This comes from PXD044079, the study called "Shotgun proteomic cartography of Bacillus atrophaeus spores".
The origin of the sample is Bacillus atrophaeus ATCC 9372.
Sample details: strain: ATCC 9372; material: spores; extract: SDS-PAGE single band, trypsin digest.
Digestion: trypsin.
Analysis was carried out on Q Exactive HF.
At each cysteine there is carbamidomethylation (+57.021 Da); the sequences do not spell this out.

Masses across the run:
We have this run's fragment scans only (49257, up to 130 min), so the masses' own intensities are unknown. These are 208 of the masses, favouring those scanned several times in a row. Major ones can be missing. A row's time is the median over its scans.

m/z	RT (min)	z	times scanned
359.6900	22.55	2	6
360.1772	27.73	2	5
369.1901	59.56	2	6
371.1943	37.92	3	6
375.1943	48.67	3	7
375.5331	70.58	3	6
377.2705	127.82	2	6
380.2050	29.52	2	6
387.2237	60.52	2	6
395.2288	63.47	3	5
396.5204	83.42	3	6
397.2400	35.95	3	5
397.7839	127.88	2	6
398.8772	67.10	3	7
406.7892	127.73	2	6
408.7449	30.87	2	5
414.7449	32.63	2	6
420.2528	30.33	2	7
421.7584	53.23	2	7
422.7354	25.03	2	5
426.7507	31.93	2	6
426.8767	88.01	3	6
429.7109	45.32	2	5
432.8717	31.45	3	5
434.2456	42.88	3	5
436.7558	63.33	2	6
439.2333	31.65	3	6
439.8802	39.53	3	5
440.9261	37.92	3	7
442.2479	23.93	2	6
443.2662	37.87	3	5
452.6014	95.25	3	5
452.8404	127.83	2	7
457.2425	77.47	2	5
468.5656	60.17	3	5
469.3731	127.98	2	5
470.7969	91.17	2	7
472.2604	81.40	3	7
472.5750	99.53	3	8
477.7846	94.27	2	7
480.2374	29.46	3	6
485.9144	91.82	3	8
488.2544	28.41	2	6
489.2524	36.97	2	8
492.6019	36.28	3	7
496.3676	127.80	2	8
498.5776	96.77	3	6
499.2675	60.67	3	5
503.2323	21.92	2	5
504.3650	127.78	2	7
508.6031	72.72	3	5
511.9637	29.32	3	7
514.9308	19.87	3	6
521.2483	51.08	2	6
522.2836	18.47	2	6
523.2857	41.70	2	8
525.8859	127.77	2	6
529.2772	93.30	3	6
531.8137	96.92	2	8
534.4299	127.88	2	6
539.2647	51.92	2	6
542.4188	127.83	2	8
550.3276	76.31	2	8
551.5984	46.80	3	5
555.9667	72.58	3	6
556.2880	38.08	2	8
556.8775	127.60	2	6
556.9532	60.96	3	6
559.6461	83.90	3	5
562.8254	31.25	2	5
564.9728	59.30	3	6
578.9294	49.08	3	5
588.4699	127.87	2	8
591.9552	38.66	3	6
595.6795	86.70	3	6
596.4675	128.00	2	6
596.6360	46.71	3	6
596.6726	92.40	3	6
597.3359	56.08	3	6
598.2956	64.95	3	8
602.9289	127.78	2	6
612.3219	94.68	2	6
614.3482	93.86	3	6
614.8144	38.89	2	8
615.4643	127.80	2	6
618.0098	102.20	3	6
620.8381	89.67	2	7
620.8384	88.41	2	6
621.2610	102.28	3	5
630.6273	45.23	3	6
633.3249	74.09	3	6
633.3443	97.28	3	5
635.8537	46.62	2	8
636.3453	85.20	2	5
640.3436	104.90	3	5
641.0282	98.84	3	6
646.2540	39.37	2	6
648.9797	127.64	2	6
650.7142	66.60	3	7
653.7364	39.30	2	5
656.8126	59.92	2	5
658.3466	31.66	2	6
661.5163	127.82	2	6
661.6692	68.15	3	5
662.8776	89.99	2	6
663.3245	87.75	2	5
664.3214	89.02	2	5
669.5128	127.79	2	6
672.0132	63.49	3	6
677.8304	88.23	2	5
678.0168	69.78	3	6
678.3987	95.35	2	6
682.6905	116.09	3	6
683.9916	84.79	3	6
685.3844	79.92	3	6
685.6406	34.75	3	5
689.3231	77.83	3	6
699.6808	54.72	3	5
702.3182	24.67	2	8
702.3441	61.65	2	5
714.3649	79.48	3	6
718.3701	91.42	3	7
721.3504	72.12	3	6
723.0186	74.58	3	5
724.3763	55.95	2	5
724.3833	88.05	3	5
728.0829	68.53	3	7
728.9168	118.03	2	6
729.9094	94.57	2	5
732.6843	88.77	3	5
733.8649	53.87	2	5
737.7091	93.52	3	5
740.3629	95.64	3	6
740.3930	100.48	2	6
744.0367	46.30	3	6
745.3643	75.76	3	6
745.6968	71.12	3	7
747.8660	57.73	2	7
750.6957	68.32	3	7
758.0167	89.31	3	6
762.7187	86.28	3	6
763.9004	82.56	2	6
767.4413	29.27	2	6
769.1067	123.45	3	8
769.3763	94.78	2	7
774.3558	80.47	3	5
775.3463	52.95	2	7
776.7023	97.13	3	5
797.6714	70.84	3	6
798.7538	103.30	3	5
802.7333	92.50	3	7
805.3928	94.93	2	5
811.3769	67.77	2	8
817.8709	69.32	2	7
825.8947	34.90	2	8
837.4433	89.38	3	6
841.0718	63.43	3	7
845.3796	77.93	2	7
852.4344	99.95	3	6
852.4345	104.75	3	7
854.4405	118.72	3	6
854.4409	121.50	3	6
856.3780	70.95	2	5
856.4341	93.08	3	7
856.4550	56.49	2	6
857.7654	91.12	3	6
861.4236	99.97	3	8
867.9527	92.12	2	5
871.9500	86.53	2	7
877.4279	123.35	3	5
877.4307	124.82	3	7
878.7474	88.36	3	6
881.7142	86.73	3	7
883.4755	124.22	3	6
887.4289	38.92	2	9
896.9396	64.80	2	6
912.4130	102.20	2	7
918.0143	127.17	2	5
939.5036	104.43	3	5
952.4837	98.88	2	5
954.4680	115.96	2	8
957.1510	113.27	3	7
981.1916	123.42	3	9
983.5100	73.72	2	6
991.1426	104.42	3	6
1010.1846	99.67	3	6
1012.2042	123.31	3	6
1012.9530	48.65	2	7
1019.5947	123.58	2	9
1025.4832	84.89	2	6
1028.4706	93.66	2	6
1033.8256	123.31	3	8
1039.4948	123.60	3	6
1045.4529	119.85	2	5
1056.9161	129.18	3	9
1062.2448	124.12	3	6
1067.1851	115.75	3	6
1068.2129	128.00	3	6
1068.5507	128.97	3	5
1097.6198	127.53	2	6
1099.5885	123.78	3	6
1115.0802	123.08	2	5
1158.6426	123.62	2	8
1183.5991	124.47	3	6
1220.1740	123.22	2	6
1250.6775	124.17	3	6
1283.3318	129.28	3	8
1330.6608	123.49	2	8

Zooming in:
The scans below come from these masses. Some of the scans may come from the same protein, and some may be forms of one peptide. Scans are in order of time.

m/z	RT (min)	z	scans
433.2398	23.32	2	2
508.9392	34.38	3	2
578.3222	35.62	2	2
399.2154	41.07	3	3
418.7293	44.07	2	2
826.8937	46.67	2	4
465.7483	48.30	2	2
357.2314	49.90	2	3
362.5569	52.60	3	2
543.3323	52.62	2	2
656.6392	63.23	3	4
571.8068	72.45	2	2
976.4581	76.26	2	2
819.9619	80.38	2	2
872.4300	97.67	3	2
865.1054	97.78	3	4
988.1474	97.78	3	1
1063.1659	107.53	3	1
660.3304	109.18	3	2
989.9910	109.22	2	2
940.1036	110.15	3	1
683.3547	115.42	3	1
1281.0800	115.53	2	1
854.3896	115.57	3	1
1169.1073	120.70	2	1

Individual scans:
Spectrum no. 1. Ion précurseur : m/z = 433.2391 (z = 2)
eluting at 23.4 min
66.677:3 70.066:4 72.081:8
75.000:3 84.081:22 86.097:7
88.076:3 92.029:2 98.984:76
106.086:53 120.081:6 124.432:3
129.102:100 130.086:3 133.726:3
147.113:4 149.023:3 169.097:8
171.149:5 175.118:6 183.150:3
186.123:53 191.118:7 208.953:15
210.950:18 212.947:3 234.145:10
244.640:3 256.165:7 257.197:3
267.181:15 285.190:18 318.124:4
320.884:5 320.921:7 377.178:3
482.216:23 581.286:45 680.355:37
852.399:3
Assigned peaks:
ion	m/z
y1	175.118
y3	482.216
y4	581.286
y5	680.355
b2	186.123
b3	285.190
y2-NH3	318.124
b2-NH3	169.097
b3-H2O	267.181
a3	257.197
imm. V	72.081
imm. K-NH3	84.081
imm. F	120.081
Sequences that fit:
#1 GKVVFCR: 0.99

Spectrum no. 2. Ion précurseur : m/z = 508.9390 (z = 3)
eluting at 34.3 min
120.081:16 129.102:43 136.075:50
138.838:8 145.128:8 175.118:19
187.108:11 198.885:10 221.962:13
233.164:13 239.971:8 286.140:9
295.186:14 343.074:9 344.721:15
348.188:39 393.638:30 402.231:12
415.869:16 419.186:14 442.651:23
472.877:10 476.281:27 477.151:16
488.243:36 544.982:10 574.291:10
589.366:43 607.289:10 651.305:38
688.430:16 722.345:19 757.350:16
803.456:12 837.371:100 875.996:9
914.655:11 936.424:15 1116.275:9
Assigned peaks:
ion	m/z
y3	348.188
y4	476.281
y5	589.366
y5^2	295.186
y6	688.430
y6^2	344.721
y7	803.456
y7^2	402.231
b4	488.243
b5	651.305
b6	722.345
b7	837.371
b7^2	419.186
b8	936.424
y1-H2O	129.102
internal-ADV	286.140
imm. Y	136.075
Sequences that fit:
#1 TRETYADVIKNSK: 0.99

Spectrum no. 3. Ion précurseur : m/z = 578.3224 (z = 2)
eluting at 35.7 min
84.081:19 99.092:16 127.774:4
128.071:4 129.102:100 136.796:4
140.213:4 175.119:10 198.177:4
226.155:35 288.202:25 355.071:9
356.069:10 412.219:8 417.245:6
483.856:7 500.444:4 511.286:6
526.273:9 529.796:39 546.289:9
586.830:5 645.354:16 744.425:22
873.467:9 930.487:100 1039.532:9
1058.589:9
Assigned peaks:
ion	m/z
y1	175.119
y2	288.202
y3	417.245
y4	546.289
y5	645.354
y6	744.425
y7	873.467
y8	930.487
y9	1058.589
y9^2	529.796
b2	226.155
b4	412.219
b5	511.286
imm. K-NH3	84.081
Sequences that fit:
#1 PKGEVVEELR: 0.99

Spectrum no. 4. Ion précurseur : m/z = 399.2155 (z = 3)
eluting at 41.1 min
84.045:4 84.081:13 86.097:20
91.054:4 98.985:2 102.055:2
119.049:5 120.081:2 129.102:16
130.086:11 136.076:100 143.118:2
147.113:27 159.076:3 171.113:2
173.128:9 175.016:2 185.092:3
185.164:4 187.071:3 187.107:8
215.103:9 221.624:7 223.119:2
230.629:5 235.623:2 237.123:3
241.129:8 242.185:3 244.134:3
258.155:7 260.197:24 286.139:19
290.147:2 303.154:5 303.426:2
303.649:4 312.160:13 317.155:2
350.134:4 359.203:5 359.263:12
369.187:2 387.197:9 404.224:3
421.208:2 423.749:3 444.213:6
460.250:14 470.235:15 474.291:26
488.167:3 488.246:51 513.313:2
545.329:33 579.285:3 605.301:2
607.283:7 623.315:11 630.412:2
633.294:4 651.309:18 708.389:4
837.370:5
Against scan 2, the neutral mass is about 329.17 Da lighter. Shared peaks include scan 2's b4, b5 and b7. Moved by the same mass: that scan's y4 to 147.113 (y1 here), y5 to 260.197 (y2 here), y6 to 359.263 (y3 here), y7 to 474.291 (y4 here).
Assigned peaks:
ion	m/z
y1	147.113
y2	260.197
y3	359.263
y4	474.291
y5	545.329
y6	708.389
b2	258.155
b3	387.197
b4	488.246
b5	651.309
b7	837.370
y1-H2O	129.102
y1-NH3	130.086
y2-H2O	242.185
b2-NH3	241.129
b3-H2O	369.187
b4-H2O	470.235
b4-H2O^2	235.623
b5-H2O	633.294
b5-H2O^2	317.155
a3	359.203
a4	460.250
a5	623.315
internal-AD-CO	159.076
internal-AD	187.071
internal-DV-CO	187.107
internal-DV	215.103
internal-ADV	286.139
internal-YAD	350.134
imm. E-H2O	84.045
imm. K-NH3	84.081
imm. L/I	86.097
imm. E	102.055
imm. Y	136.076
Sequences that fit:
#1 TRETYADVIK: 0.99

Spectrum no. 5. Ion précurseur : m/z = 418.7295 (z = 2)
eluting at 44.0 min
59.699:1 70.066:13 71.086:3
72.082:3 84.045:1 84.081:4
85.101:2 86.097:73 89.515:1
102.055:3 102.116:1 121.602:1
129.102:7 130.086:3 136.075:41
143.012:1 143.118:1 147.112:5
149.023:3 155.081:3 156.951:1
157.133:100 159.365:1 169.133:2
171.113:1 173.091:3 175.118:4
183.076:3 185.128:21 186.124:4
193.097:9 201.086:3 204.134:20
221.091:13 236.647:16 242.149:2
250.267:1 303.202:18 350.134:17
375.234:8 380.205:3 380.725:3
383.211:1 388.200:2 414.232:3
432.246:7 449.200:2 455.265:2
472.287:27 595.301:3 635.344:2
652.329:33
Assigned peaks:
ion	m/z
y1	147.112
y2	204.134
y3	303.202
y4	432.246
y5	595.301
y6	652.329
y7^2	383.211
b2	185.128
b3	242.149
y1-H2O	129.102
y1-NH3	130.086
y2-H2O	186.124
y4-H2O	414.232
a2	157.133
internal-LG-CO	143.118
internal-LG	171.113
internal-GY-CO	193.097
internal-GY	221.091
internal-GYE	350.134
internal-GYEV	449.200
imm. V	72.082
imm. E-H2O	84.045
imm. K-NH3	84.081
imm. L/I	86.097
imm. E	102.055
imm. Y	136.075
Sequences that fit:
#1 ALGYEVGK: 0.99

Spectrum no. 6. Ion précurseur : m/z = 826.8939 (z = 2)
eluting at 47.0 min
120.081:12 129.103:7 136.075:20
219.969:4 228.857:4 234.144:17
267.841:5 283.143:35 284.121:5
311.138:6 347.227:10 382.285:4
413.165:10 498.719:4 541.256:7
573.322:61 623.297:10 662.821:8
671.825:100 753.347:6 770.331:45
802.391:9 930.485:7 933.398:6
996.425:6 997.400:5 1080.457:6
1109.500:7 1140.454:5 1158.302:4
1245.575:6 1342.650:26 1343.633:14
Assigned peaks:
ion	m/z
y2	234.144
y3	347.227
y5	573.322
y7	802.391
y8	930.485
y11^2	623.297
y12	1342.650
y12^2	671.825
b2	311.138
b9	1080.457
y1-H2O	129.103
y12-H2O^2	662.821
a2	283.143
internal-PGE	284.121
internal-PGEE	413.165
internal-PGEEK	541.256
imm. F	120.081
imm. Y	136.075
Sequences that fit:
#1 FYPGEEKNDPELSK: 0.99

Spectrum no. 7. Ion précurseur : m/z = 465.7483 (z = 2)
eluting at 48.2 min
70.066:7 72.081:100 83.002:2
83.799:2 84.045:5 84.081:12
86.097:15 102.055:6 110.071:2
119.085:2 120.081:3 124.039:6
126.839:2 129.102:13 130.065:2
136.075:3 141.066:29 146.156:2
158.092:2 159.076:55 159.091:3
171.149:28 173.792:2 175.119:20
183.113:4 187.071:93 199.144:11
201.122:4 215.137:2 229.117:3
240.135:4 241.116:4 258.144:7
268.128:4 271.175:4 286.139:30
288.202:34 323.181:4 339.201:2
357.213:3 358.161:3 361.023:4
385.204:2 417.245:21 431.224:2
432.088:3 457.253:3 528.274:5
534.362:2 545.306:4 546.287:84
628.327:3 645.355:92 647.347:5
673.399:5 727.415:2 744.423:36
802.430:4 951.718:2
Compared with scan 3, the neutral mass is about 225.15 Da lighter. Recurring here: that scan's y1, y2, y3, y4, y5 and y6. Shifted by that mass: scan 3's b4 to 187.071 (b2 here), b5 to 286.139 (b3 here).
Assigned peaks:
ion	m/z
y1	175.119
y2	288.202
y3	417.245
y4	546.287
y5	645.355
y5^2	323.181
y6	744.423
b2	187.071
b3	286.139
b4	385.204
y1-NH3	158.092
y2-NH3	271.175
y4-H2O	528.274
y5-NH3	628.327
b3-H2O	268.128
a2	159.076
a3	258.144
a4	357.213
internal-VV-CO	171.149
internal-VV	199.144
internal-EV-CO	201.122
internal-EV	229.117
internal-VEE	358.161
imm. V	72.081
imm. E-H2O	84.045
imm. L/I	86.097
imm. E	102.055
Sequences that fit:
#1 GEVVEELR: 0.99

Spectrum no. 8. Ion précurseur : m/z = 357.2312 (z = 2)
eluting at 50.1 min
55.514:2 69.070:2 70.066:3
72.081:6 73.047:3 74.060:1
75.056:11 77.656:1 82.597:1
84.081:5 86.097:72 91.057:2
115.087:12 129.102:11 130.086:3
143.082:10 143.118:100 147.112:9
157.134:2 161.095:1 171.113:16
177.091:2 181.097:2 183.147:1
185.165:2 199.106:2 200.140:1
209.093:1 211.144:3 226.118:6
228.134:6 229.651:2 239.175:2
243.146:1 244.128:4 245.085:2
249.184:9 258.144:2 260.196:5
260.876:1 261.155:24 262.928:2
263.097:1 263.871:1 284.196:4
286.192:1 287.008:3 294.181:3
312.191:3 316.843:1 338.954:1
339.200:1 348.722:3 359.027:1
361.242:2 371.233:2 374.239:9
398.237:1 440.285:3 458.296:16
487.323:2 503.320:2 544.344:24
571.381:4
Assigned peaks:
ion	m/z
y1	147.112
y2	260.196
y3	361.242
y4	458.296
y4^2	229.651
y5	571.381
y5^2	286.192
b2	143.082
y1-H2O	129.102
y1-NH3	130.086
y4-H2O	440.285
a2	115.087
precursor-NH3^2	348.722
internal-LPT-H2O	294.181
internal-LPT	312.191
imm. P	70.066
imm. T	74.060
imm. K-NH3	84.081
imm. L/I	86.097
Sequences that fit:
#1 AALPTIK: 0.99

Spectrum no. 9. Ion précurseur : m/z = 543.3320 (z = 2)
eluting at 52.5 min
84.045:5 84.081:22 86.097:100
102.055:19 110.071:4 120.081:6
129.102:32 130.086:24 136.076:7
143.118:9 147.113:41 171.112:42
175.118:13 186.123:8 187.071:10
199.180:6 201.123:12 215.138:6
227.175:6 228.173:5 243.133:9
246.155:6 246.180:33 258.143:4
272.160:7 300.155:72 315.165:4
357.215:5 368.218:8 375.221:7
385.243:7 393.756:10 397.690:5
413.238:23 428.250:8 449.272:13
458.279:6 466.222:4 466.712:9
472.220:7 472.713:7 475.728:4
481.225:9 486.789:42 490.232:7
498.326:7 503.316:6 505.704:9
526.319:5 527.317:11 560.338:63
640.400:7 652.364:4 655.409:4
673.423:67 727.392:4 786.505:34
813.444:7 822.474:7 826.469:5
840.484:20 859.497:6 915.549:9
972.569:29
Assigned peaks:
ion	m/z
y1	147.113
y2	246.180
y3	375.221
y4	503.316
y5	560.338
y6	673.423
y7	786.505
y7^2	393.756
y8	915.549
y8^2	458.279
y9	972.569
y9^2	486.789
b2	171.112
b3	300.155
b4	413.238
b5	526.319
b8	840.484
y1-H2O	129.102
y1-NH3	130.086
y3-H2O	357.215
y6-H2O	655.409
y7-NH3^2	385.243
y8-H2O^2	449.272
b8-H2O	822.474
a2	143.118
a3	272.160
a5	498.326
internal-GK	186.123
internal-GE	187.071
internal-LL-CO	199.180
internal-EL-CO	215.138
internal-LL	227.175
internal-EL	243.133
internal-KE	258.143
internal-GKE	315.165
internal-LGKE	428.250
imm. E-H2O	84.045
imm. K-NH3	84.081
imm. L/I	86.097
imm. E	102.055
Sequences that fit:
#1 LGELLGKEVK: 0.99

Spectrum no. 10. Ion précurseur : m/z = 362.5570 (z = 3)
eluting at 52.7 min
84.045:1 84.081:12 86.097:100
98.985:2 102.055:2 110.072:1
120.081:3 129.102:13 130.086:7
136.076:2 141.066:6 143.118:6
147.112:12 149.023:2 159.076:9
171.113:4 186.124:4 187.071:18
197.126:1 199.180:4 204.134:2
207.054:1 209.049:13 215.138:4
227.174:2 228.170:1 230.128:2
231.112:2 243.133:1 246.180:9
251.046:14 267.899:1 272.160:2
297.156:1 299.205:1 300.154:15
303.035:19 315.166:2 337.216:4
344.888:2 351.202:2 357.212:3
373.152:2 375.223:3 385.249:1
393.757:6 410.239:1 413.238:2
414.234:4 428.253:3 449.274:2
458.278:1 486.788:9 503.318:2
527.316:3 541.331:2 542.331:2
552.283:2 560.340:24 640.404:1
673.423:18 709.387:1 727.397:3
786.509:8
The same neutral mass as scan 9, in a different charge state and at about the same time. Shared peaks include scan 9's y3, y4, y5, y6, y7, y7^2, y8^2 and y9^2.
Assigned peaks:
ion	m/z
y1	147.112
y2	246.180
y3	375.223
y4	503.318
y5	560.340
y6	673.423
y6^2	337.216
y7	786.509
y7^2	393.757
y8^2	458.278
y9^2	486.788
b2	171.113
b3	300.154
b4	413.238
y1-H2O	129.102
y1-NH3	130.086
y2-H2O	228.170
y3-H2O	357.212
y5-H2O	542.331
y8-H2O^2	449.274
a2	143.118
a3	272.160
internal-GE-CO	159.076
internal-GK	186.124
internal-GE	187.071
internal-LL-CO	199.180
internal-EL-CO	215.138
internal-LL	227.174
internal-EL	243.133
internal-GKE-H2O	297.156
internal-LGK	299.205
internal-GKE	315.166
internal-GKEV	414.234
internal-LGKE	428.253
imm. E-H2O	84.045
imm. K-NH3	84.081
imm. L/I	86.097
imm. E	102.055
Sequences that fit:
#1 LGELLGKEVK: 0.99

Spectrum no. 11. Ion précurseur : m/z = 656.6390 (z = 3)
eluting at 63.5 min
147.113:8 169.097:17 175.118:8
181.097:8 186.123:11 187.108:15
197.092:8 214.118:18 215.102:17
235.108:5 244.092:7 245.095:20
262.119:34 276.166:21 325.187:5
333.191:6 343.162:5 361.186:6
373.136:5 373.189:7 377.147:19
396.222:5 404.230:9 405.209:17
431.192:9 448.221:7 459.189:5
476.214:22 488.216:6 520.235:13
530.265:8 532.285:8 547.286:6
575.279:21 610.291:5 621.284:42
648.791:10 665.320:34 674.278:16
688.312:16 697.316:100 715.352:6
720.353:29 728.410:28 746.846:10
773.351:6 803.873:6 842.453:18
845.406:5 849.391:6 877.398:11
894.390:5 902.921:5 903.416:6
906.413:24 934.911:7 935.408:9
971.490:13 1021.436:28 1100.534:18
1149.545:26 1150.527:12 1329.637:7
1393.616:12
Assigned peaks:
ion	m/z
y1	175.118
y2	276.166
y3	405.209
y4	520.235
y5	621.284
y6	720.353
y7	849.391
y8	906.413
y9	1021.436
y10	1149.545
y11^2	648.791
y12	1393.616
y12^2	697.316
y13^2	746.846
y14^2	803.873
y15^2	877.398
y16^2	934.911
b2	215.102
b4	476.214
b5	575.279
y12-H2O^2	688.312
y15-CH4SO^2	845.406
y16-CH4SO^2	902.921
b2-H2O	197.092
b4-NH3	459.189
b12-H2O^2	665.320
b14-H2O^2	773.351
a2	187.108
a4	448.221
a5	547.286
internal-PM[Oxidation]	245.095
internal-FN	262.119
internal-FNV	361.186
internal-PM[Oxidation]K	373.189
internal-DFN	377.147
internal-PM[Oxidation]KD	488.216
internal-PM[Oxidation]KDGE	674.278
y16-CH4SO^2+i	903.416
y16^2+i	935.408
Sequences that fit:
#1 VDFNVPM[Oxidation]KDGEVTDETR: 0.99
Likely co-fragmented peptide: VNEENPVQAWK (2+), giving y1 147.113, b2 214.118, y2 333.191, b3 343.162, y3 404.230, y4 532.285, y6 728.410, y7 842.453, y8 971.490, y9 1100.534

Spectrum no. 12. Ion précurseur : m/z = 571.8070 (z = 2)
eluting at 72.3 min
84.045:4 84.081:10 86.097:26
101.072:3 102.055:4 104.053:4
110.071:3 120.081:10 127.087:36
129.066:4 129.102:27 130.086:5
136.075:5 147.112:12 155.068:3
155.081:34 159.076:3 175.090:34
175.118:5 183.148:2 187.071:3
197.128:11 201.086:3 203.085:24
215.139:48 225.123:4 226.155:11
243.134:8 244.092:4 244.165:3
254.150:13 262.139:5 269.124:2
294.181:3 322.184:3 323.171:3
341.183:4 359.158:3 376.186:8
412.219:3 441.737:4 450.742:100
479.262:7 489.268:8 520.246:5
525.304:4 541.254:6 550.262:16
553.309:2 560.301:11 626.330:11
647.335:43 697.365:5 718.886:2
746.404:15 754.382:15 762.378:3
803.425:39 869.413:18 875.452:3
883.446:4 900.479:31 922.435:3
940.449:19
Assigned peaks:
ion	m/z
y1	147.112
y2	262.139
y3	376.186
y4	489.268
y5	560.301
y6	647.335
y7	746.404
y8	803.425
y9	900.479
y9^2	450.742
b2	243.134
y1-H2O	129.102
y1-NH3	130.086
y3-NH3	359.158
y9-NH3	883.446
y9-H2O^2	441.737
b2-H2O	225.123
a1	102.055
a2	215.139
internal-PG-CO	127.087
internal-PG	155.081
internal-SA	159.076
internal-PGV	254.150
internal-PGVS	341.183
internal-PGVSA	412.219
internal-PGVSAL	525.304
imm. E-H2O	84.045
imm. K-NH3	84.081
imm. L/I	86.097
Sequences that fit:
#1 ELPGVSALNDK: 0.99

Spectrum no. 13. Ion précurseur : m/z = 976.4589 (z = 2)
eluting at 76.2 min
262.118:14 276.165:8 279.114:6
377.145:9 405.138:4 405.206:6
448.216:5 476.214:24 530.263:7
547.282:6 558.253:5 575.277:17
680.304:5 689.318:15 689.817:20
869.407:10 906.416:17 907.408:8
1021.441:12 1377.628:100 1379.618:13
Relative to scan 11, the neutral mass is about 15.99 Da lighter. Shared peaks include that scan's b4, b5, y2, y3, y8 and y9. Moved by the same mass, divided by the ion's charge: that scan's y12 to 1377.628, y12^2 to 689.318, y15^2 to 869.407.
Assigned peaks:
ion	m/z
y2	276.165
y3	405.206
y8	906.416
y9	1021.441
y12	1377.628
y12^2	689.318
y15^2	869.407
b4	476.214
b5	575.277
y12-H2O^2	680.304
b5-NH3	558.253
a4	448.216
a5	547.282
internal-FN	262.118
internal-DFN	377.145
y12^2+i	689.817
Sequences that fit:
#1 VDFNVPMKDGEVTDETR: 0.90

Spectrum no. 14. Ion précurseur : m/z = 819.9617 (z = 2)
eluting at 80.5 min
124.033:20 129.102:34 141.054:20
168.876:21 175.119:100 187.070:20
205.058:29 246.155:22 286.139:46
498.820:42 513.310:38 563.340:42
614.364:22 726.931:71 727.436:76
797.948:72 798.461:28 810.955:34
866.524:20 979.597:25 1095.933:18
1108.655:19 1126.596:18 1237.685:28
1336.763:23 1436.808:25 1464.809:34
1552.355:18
Compared with scan 7, this peptide measures about 708.43 Da heavier. Recurring here: that scan's b2, b3 and y1.
Assigned peaks:
ion	m/z
y1	175.119
y2	246.155
y5	513.310
y6	614.364
y7	727.436
y9^2	498.820
y10^2	563.340
y13^2	726.931
b2	187.070
b3	286.139
b10	1126.596
b14	1464.809
y8-NH3	866.524
y9-NH3	979.597
y10-NH3	1108.655
y11-NH3	1237.685
y12-NH3	1336.763
a14	1436.808
precursor-H2O^2	810.955
Sequences that fit:
#1 GEVVEELRLTPVAAR: 0.99

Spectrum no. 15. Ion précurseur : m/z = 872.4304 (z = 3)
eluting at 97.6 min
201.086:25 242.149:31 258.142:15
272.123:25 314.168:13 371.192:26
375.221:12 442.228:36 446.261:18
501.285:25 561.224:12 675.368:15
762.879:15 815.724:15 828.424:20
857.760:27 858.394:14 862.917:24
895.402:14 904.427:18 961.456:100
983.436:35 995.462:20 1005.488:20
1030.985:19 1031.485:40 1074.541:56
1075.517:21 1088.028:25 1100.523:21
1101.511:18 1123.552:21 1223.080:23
Assigned peaks:
ion	m/z
y3	375.221
y4	446.261
y7	675.368
y10	904.427
y11	961.456
y12	1074.541
y16^2	762.879
y20^2	995.462
y21^2	1030.985
y25^2	1223.080
y25^3	815.724
b3	242.149
b4	371.192
b5	442.228
y2-H2O	258.142
b21-H2O^2	1005.488
internal-AE	201.086
internal-AEA	272.123
internal-EAL	314.168
y21^2+i	1031.485
Sequences that fit:
#1 AVAEALAEAKDTYSVIGGGDSAAAVEK + a sodium ion in place of a proton (+21.982 Da) (site open): 0.90

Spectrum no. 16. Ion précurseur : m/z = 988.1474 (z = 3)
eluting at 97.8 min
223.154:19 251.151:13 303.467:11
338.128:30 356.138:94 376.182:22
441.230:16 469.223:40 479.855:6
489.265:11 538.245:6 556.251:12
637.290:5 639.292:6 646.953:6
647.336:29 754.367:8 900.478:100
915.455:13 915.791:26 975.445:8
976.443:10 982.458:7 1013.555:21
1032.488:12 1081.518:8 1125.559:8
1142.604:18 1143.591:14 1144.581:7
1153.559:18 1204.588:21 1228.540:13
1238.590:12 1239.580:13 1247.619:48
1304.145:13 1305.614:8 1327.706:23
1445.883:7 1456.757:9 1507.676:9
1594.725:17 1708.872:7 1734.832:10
Against scan 12, this peptide measures about 1819.82 Da heavier. Shared peaks include that scan's y3, y4, y6 and y9.
Assigned peaks:
ion	m/z
y3	376.182
y4	489.265
y6	647.336
y9	900.478
y10	1013.555
y11	1142.604
y13	1327.706
y14	1456.757
y23^2	1153.559
y25^2	1247.619
y26^2	1304.145
y27^3	915.455
b3	356.138
b4	469.223
b5	556.251
b13	1228.540
b19^2	975.445
y11-NH3	1125.559
y23-H2O^2	1144.581
y25-H2O^2	1238.590
b3-H2O	338.128
b5-H2O	538.245
b6-H2O	639.292
b12-H2O	1081.518
a4	441.230
precursor-NH3^3	982.458
internal-HI-CO	223.154
internal-HI	251.151
y27^3+i	915.791
Sequences that fit:
#1 MSHISTGGGASLEFMEGKELPGVSALNDK: 0.90

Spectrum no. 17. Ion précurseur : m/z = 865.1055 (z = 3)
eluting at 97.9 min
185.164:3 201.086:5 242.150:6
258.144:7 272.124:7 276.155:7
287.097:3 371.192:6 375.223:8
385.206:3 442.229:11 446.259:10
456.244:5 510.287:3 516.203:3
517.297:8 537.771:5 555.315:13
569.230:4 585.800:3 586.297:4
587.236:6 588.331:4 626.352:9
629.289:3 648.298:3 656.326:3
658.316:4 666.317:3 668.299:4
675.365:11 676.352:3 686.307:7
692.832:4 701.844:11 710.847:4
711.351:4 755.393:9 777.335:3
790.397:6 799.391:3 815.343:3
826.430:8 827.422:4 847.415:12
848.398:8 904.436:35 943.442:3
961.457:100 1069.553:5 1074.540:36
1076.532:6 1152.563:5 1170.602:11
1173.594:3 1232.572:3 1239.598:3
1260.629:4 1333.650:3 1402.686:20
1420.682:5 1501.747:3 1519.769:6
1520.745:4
Compared with scan 15, the neutral mass is about 21.97 Da lighter. Recurring here: scan 15's b4, b5, y3, y4, y7, y10, y11 and y12.
Assigned peaks:
ion	m/z
y2	276.155
y3	375.223
y4	446.259
y5	517.297
y6	588.331
y7	675.365
y8	790.397
y9	847.415
y10	904.436
y11	961.457
y12	1074.540
y12^2	537.771
y13	1173.594
y14	1260.629
y22^2	1076.532
b3	242.150
b4	371.192
b5	442.229
b6	555.315
b7	626.352
b8	755.393
b9	826.430
b11	1069.553
b12	1170.602
b12^2	585.800
b13	1333.650
b14	1420.682
b14^2	710.847
b15	1519.769
y2-H2O	258.144
y11-H2O	943.442
b14-H2O	1402.686
b14-H2O^2	701.844
b15-H2O	1501.747
internal-AE	201.086
internal-AEA	272.124
internal-GGGD	287.097
internal-AEAL	385.206
b12^2+i	586.297
b14^2+i	711.351
Sequences that fit:
#1 AVAEALAEAKDTYSVIGGGDSAAAVEK: 0.99

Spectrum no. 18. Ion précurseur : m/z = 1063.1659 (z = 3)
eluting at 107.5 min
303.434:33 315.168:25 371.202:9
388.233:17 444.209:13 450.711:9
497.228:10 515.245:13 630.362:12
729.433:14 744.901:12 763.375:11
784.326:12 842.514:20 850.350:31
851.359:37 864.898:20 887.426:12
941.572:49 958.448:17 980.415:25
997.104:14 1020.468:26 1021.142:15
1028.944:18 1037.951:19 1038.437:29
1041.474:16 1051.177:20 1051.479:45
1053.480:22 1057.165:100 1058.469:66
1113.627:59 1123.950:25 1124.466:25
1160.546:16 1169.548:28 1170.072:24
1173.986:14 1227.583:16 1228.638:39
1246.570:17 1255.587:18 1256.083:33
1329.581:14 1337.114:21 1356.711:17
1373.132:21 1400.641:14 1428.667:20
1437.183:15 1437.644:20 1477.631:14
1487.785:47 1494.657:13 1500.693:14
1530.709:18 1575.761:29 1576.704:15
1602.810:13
Assigned peaks:
ion	m/z
y3	388.233
y5	630.362
y6	729.433
y7	842.514
y8	941.572
y10	1113.627
y11	1228.638
y13	1487.785
y23^2	1255.587
y24^2	1337.114
y26^2	1437.183
y26^3	958.448
y27^2	1494.657
b3	315.168
b4	444.209
b5	515.245
b8	850.350
b10	1020.468
b18^2	980.415
b19^2	1037.951
b21^2	1123.950
b26^2	1400.641
y3-NH3	371.202
y21-H2O^2	1160.546
y23-H2O^2	1246.570
y26-NH3^2	1428.667
b5-H2O	497.228
b13-H2O	1329.581
b15-NH3	1530.709
b19-H2O^2	1028.944
precursor-H2O^3	1057.165
y23^2+i	1256.083
Sequences that fit:
#1 KADEAYGDAVQAQISDMKDGDVLVLENVR with a calcium ion in place of two protons (+37.947 Da) (unlocalised): 0.90

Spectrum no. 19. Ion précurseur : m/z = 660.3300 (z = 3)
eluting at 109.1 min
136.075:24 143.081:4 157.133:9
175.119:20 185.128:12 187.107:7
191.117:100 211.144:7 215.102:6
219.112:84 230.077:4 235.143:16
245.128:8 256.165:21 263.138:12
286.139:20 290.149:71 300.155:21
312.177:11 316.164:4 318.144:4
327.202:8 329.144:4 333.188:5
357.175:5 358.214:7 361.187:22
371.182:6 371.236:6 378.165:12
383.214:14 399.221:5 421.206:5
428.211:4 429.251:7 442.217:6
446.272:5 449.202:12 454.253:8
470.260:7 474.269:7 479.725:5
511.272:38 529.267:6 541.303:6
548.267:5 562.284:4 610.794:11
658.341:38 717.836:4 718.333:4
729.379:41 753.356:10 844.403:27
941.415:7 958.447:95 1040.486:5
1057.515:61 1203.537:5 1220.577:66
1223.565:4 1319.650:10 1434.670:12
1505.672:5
Assigned peaks:
ion	m/z
y1	175.119
y2	312.177
y3	383.214
y4	454.253
y5	511.272
y6	658.341
y7	729.379
y8	844.403
y9	958.447
y9^2	479.725
y10	1057.515
y11	1220.577
y11^2	610.794
y12	1319.650
y13	1434.670
y13^2	717.836
y14^2	753.356
b2	219.112
b3	290.149
b4	361.187
b5	474.269
y9-NH3	941.415
y10-NH3	1040.486
a2	191.117
a5	446.272
internal-AA	143.081
internal-AL-CO	157.133
internal-AL	185.128
internal-DV-CO	187.107
internal-DV	215.102
internal-ND	230.077
internal-VY-CO	235.143
internal-AAL	256.165
internal-VY	263.138
internal-ADV	286.139
internal-LAD	300.155
internal-AALA	327.202
internal-VND	329.144
internal-DVY	378.165
internal-LADV	399.221
internal-ADVY	449.202
imm. Y	136.075
y13^2+i	718.333
Sequences that fit:
#1 AFAALADVYVNDAFGAAHR: 0.99

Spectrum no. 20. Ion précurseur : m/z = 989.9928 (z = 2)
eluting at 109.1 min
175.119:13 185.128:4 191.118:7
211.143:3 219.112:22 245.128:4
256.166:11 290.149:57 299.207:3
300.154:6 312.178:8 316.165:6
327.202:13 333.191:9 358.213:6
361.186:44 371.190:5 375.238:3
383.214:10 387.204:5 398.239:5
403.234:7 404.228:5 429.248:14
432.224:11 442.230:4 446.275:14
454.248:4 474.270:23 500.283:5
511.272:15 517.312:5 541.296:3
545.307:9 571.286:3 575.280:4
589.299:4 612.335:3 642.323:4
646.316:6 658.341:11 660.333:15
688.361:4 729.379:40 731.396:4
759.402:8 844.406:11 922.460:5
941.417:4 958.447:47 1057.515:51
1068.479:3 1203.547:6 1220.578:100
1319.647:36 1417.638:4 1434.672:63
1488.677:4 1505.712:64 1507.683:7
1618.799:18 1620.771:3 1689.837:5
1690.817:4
The same neutral mass as scan 19, in a different charge state and at about the same time. The peaks in common include that scan's y6, y7, y8, y9, y10, y11, y12 and y13.
Assigned peaks:
ion	m/z
y1	175.119
y2	312.178
y3	383.214
y4	454.248
y5	511.272
y6	658.341
y7	729.379
y8	844.406
y9	958.447
y10	1057.515
y11	1220.578
y12	1319.647
y13	1434.672
y14	1505.712
y15	1618.799
y16	1689.837
b2	219.112
b3	290.149
b4	361.186
b5	474.270
b6	545.307
b7	660.333
b8	759.402
b9	922.460
y9-NH3	941.417
y11-NH3	1203.547
y13-NH3	1417.638
y14-NH3	1488.677
b7-H2O	642.323
a2	191.118
a4	333.191
a5	446.275
a6	517.312
internal-AL	185.128
internal-AAL	256.166
internal-LAD	300.154
internal-AALA	327.202
internal-ALAD	371.190
internal-FAAL	403.234
Sequences that fit:
#1 AFAALADVYVNDAFGAAHR: 0.99

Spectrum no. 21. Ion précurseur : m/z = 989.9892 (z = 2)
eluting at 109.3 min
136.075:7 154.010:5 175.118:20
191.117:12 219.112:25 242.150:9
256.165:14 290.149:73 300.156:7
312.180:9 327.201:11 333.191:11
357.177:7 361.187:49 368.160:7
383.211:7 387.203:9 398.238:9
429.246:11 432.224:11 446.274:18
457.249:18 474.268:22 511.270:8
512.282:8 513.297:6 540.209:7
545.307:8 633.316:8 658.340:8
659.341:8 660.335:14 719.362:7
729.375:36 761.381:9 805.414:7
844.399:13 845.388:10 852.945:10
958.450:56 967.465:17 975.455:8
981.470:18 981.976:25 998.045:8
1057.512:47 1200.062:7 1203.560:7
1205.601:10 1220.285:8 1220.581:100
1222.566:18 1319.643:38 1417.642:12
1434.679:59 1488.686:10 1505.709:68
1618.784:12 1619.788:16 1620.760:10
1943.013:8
Same neutral mass as scan 19, in a different charge state and at about the same time. The peaks in common include that scan's y6, y7, y8, y9, y10, y11, y12 and y13.
Assigned peaks:
ion	m/z
y1	175.118
y2	312.180
y3	383.211
y5	511.270
y6	658.340
y7	729.375
y8	844.399
y9	958.450
y10	1057.512
y11	1220.581
y12	1319.643
y13	1434.679
y14	1505.709
y15	1618.784
b2	219.112
b3	290.149
b4	361.187
b5	474.268
b6	545.307
b7	660.335
y11-NH3	1203.560
y13-NH3	1417.642
y14-NH3	1488.686
a2	191.117
a4	333.191
a5	446.274
precursor-NH3^2	981.470
internal-AAL	256.165
internal-LAD	300.156
internal-AALA	327.201
imm. Y	136.075
precursor-NH3^2+i	981.976
y15+i	1619.788
Sequences that fit:
#1 AFAALADVYVNDAFGAAHR: 0.99

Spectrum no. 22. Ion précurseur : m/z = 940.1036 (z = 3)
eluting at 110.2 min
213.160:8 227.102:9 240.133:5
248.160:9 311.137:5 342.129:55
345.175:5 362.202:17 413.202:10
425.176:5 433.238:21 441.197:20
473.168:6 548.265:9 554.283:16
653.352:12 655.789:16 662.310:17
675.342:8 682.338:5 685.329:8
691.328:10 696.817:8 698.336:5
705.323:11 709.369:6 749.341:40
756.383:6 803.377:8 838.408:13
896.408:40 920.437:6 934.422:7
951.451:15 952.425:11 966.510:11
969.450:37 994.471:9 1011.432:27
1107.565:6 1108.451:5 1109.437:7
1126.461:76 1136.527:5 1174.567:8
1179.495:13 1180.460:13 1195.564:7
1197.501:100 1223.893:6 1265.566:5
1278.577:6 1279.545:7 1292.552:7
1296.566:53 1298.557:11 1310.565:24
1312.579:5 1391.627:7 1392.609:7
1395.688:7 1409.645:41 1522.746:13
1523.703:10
Assigned peaks:
ion	m/z
y2	248.160
y3	362.202
y4	433.238
y5	548.265
y6	662.310
y7	749.341
y8	896.408
y9	1011.432
y10	1126.461
y11	1197.501
y12	1296.566
b6	675.342
b7	838.408
b8	969.450
b11	1310.565
b11^2	655.789
b12	1409.645
b12^2	705.323
y3-NH3	345.175
y10-H2O	1108.451
y10-NH3	1109.437
y11-H2O	1179.495
y11-NH3	1180.460
y12-NH3	1279.545
y15-H2O^2	803.377
b2-H2O	240.133
b8-NH3	952.425
b11-H2O	1292.552
b12-H2O	1391.627
b12-NH3	1392.609
b12-NH3^2	696.817
precursor-NH3^3	934.422
internal-VL	213.160
internal-PE	227.102
internal-FY	311.137
internal-PED	342.129
internal-PEDV	441.197
internal-MPED	473.168
internal-PEDVL	554.283
internal-PEDVLV	653.352
Sequences that fit:
#1 EKGVNFYMPEDVLVADDFSNDANTK: 0.99

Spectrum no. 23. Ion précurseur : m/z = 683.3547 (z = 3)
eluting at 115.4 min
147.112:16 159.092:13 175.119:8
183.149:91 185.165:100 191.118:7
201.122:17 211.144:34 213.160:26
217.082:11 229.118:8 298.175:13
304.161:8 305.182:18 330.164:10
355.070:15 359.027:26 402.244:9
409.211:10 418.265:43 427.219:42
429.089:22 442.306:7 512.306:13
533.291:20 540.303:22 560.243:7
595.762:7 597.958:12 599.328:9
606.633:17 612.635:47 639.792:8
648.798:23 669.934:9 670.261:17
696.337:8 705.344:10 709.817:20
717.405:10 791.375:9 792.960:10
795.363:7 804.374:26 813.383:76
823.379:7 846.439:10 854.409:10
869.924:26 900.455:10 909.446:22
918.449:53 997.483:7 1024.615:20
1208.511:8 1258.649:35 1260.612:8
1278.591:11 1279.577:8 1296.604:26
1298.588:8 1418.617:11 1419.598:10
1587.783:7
Assigned peaks:
ion	m/z
y1	147.112
y3	305.182
y4	418.265
y5	533.291
y7	717.405
y9	997.483
y12	1296.604
y12^2	648.798
y13^2	705.344
y15^2	813.383
y16^2	869.924
y17^2	918.449
y17^3	612.635
b2	213.160
y4-NH3^2	201.122
y12-H2O	1278.591
y12-NH3	1279.577
y12-H2O^2	639.792
y13-H2O^2	696.337
y15-H2O^2	804.374
y17-H2O^2	909.446
a2	185.165
internal-PI-CO	183.149
internal-PI	211.144
internal-SE	217.082
internal-DL	229.118
internal-PIS	298.175
internal-ISE	330.164
internal-PISE	427.219
internal-PISEI	540.303
Sequences that fit:
#1 IVPISEIPSDLEAIDIGTK + a calcium ion in place of two protons (+37.947 Da) (site open): 0.90

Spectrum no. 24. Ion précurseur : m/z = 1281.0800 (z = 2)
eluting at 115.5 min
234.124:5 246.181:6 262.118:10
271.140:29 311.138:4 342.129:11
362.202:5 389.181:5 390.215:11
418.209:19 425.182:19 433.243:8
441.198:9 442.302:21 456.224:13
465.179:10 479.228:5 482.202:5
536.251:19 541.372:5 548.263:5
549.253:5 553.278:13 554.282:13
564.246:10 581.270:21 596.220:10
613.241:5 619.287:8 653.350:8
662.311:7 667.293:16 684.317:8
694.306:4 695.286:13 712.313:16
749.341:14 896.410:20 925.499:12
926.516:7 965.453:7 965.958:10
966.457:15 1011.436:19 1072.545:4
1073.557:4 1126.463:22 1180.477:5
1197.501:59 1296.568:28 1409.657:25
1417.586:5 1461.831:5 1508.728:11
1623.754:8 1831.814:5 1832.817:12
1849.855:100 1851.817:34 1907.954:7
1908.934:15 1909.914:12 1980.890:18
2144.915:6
Against scan 22, this peptide measures about 257.14 Da lighter. Shared peaks include that scan's y5, y6, y7, y8, y9, y10, y11 and y12. Moved by the same mass: that scan's b6 to 418.209 (b4 here), b7 to 581.270 (b5 here), b8 to 712.313 (b6 here).
Assigned peaks:
ion	m/z
y3	362.202
y4	433.243
y5	548.263
y6	662.311
y7	749.341
y8	896.410
y9	1011.436
y10	1126.463
y11	1197.501
y12	1296.568
y13	1409.657
y14	1508.728
y15	1623.754
y17	1849.855
y18	1980.890
b3	271.140
b4	418.209
b5	581.270
b6	712.313
y11-NH3	1180.477
y17-H2O	1831.814
y17-NH3	1832.817
b5-NH3	564.246
b6-H2O	694.306
b6-NH3	695.286
a4	390.215
a5	553.278
a6	684.317
internal-NF-CO	234.124
internal-NF	262.118
internal-FY	311.138
internal-PED	342.129
internal-NFY	425.182
internal-PEDV	441.198
internal-PEDVL	554.282
internal-PEDVLV	653.350
Sequences that fit:
#1 GVNFYMPEDVLVADDFSNDANTK: 0.99

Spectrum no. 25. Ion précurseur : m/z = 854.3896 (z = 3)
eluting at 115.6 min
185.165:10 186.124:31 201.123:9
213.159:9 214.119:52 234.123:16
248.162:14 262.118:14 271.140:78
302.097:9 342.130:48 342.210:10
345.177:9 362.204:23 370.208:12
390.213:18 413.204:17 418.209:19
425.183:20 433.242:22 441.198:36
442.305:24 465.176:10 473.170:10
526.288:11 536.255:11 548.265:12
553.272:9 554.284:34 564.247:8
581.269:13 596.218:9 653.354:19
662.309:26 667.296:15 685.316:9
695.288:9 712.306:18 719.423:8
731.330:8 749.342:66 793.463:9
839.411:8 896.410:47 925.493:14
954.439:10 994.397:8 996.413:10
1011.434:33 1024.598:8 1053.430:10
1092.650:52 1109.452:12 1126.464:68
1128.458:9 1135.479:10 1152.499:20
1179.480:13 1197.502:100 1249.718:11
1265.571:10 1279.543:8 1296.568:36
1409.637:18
The same neutral mass as scan 24, at another charge and at about the same time. Recurring here: that scan's y6, y7, y8, y9, y10, y11, y12 and y13.
Assigned peaks:
ion	m/z
y2	248.162
y3	362.204
y4	433.242
y5	548.265
y6	662.309
y7	749.342
y8	896.410
y9	1011.434
y10	1126.464
y11	1197.502
y12	1296.568
y13	1409.637
b3	271.140
b4	418.209
b5	581.269
b6	712.306
b9	1053.430
b10	1152.499
b11	1265.571
y3-NH3	345.177
y7-H2O	731.330
y9-NH3	994.397
y11-H2O	1179.480
y12-NH3	1279.543
b5-NH3	564.247
b6-NH3	695.288
b10-NH3	1135.479
a4	390.213
a5	553.272
internal-VL-CO	185.165
internal-VN-CO	186.124
internal-VL	213.159
internal-VN	214.119
internal-NF-CO	234.123
internal-NF	262.118
internal-ADD	302.097
internal-PED	342.130
internal-NFY	425.183
internal-PEDV	441.198
internal-MPED	473.170
internal-PEDVL	554.284
internal-PEDVLV	653.354
Sequences that fit:
#1 GVNFYMPEDVLVADDFSNDANTK: 0.99

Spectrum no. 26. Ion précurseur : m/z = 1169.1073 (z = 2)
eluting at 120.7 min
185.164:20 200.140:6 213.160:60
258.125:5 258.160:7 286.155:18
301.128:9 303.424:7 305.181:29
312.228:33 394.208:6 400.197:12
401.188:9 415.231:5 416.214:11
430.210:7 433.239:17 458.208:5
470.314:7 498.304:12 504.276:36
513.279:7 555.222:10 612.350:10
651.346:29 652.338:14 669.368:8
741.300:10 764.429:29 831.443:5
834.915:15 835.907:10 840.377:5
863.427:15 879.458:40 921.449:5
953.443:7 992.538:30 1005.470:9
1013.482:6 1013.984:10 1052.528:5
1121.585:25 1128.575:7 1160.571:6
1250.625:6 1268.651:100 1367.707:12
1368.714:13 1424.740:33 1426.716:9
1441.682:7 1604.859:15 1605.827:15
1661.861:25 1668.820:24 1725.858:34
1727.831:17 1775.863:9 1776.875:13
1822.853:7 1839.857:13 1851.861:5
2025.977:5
Assigned peaks:
ion	m/z
y3	305.181
y4	433.239
y5	504.276
y6	651.346
y7	764.429
y8	879.458
y9	992.538
y10	1121.585
y11	1268.651
y12	1367.707
y13	1424.740
y15	1668.820
y15^2	834.915
y16	1725.858
y16^2	863.427
y18	2025.977
y18^2	1013.482
b2	213.160
b3	312.228
b4	498.304
b5	612.350
b6	669.368
y4-H2O	415.231
y4-NH3	416.214
y11-H2O	1250.625
y17-NH3	1822.853
b6-NH3	652.338
b9-NH3	953.443
b10-NH3	1052.528
a2	185.164
a4	470.314
precursor-NH3^2	1160.571
internal-VW-CO	258.160
internal-VW	286.155
internal-WN	301.128
internal-VWN	400.197
y18^2+i	1013.984
y12+i	1368.714
Sequences that fit:
#1 LVVWNGPM[Oxidation]GVFEIDLFAQGTK: 0.99

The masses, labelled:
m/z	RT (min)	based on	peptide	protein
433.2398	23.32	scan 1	GKVVFCR	pgk
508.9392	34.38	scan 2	TRETYADVIKNSK	pgk
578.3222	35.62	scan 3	PKGEVVEELR	pgk
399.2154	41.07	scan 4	TRETYADVIK	pgk
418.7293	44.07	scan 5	ALGYEVGK	pgk
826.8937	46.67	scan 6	FYPGEEKNDPELSK	pgk
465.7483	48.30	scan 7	GEVVEELR	pgk
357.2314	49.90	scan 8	AALPTIK	pgk
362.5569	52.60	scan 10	LGELLGKEVK	pgk
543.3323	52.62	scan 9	LGELLGKEVK	pgk
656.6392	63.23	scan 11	VDFNVPM[Oxidation]KDGEVTDETR	pgk
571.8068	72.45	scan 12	ELPGVSALNDK	pgk
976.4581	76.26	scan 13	VDFNVPMKDGEVTDETR	pgk
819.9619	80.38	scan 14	GEVVEELRLTPVAAR	pgk
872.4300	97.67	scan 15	AVAEALAEAKDTYSVIGGGDSAAAVEK + a sodium ion in place of a proton (+21.982 Da) (site open)	pgk
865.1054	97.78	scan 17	AVAEALAEAKDTYSVIGGGDSAAAVEK	pgk
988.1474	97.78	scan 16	MSHISTGGGASLEFMEGKELPGVSALNDK	pgk
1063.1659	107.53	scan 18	KADEAYGDAVQAQISDMKDGDVLVLENVR + a calcium ion in place of two protons (+37.947 Da) (site open)	pgk
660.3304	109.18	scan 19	AFAALADVYVNDAFGAAHR	pgk
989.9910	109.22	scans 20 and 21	AFAALADVYVNDAFGAAHR	pgk
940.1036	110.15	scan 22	EKGVNFYMPEDVLVADDFSNDANTK	pgk
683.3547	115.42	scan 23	IVPISEIPSDLEAIDIGTK + a calcium ion in place of two protons (+37.947 Da) (site open)	pgk
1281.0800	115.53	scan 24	GVNFYMPEDVLVADDFSNDANTK	pgk
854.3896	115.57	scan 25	GVNFYMPEDVLVADDFSNDANTK	pgk
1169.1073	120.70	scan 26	LVVWNGPM[Oxidation]GVFEIDLFAQGTK	pgk

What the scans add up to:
- Scans 1, 2, 3, 4, 5, 6, 7, 8, 9, 10, 11, 12, 13, 14, 15, 16, 17, 18, 19, 20, 21, 22, 23, 24, 25 and 26: 20 peptides of Phosphoglycerate kinase (pgk, A0ABM5M189). These scans cover residues 13-36, 39-45, 63-151, 228-235, 255-359 and 366-394 of its 394 residues.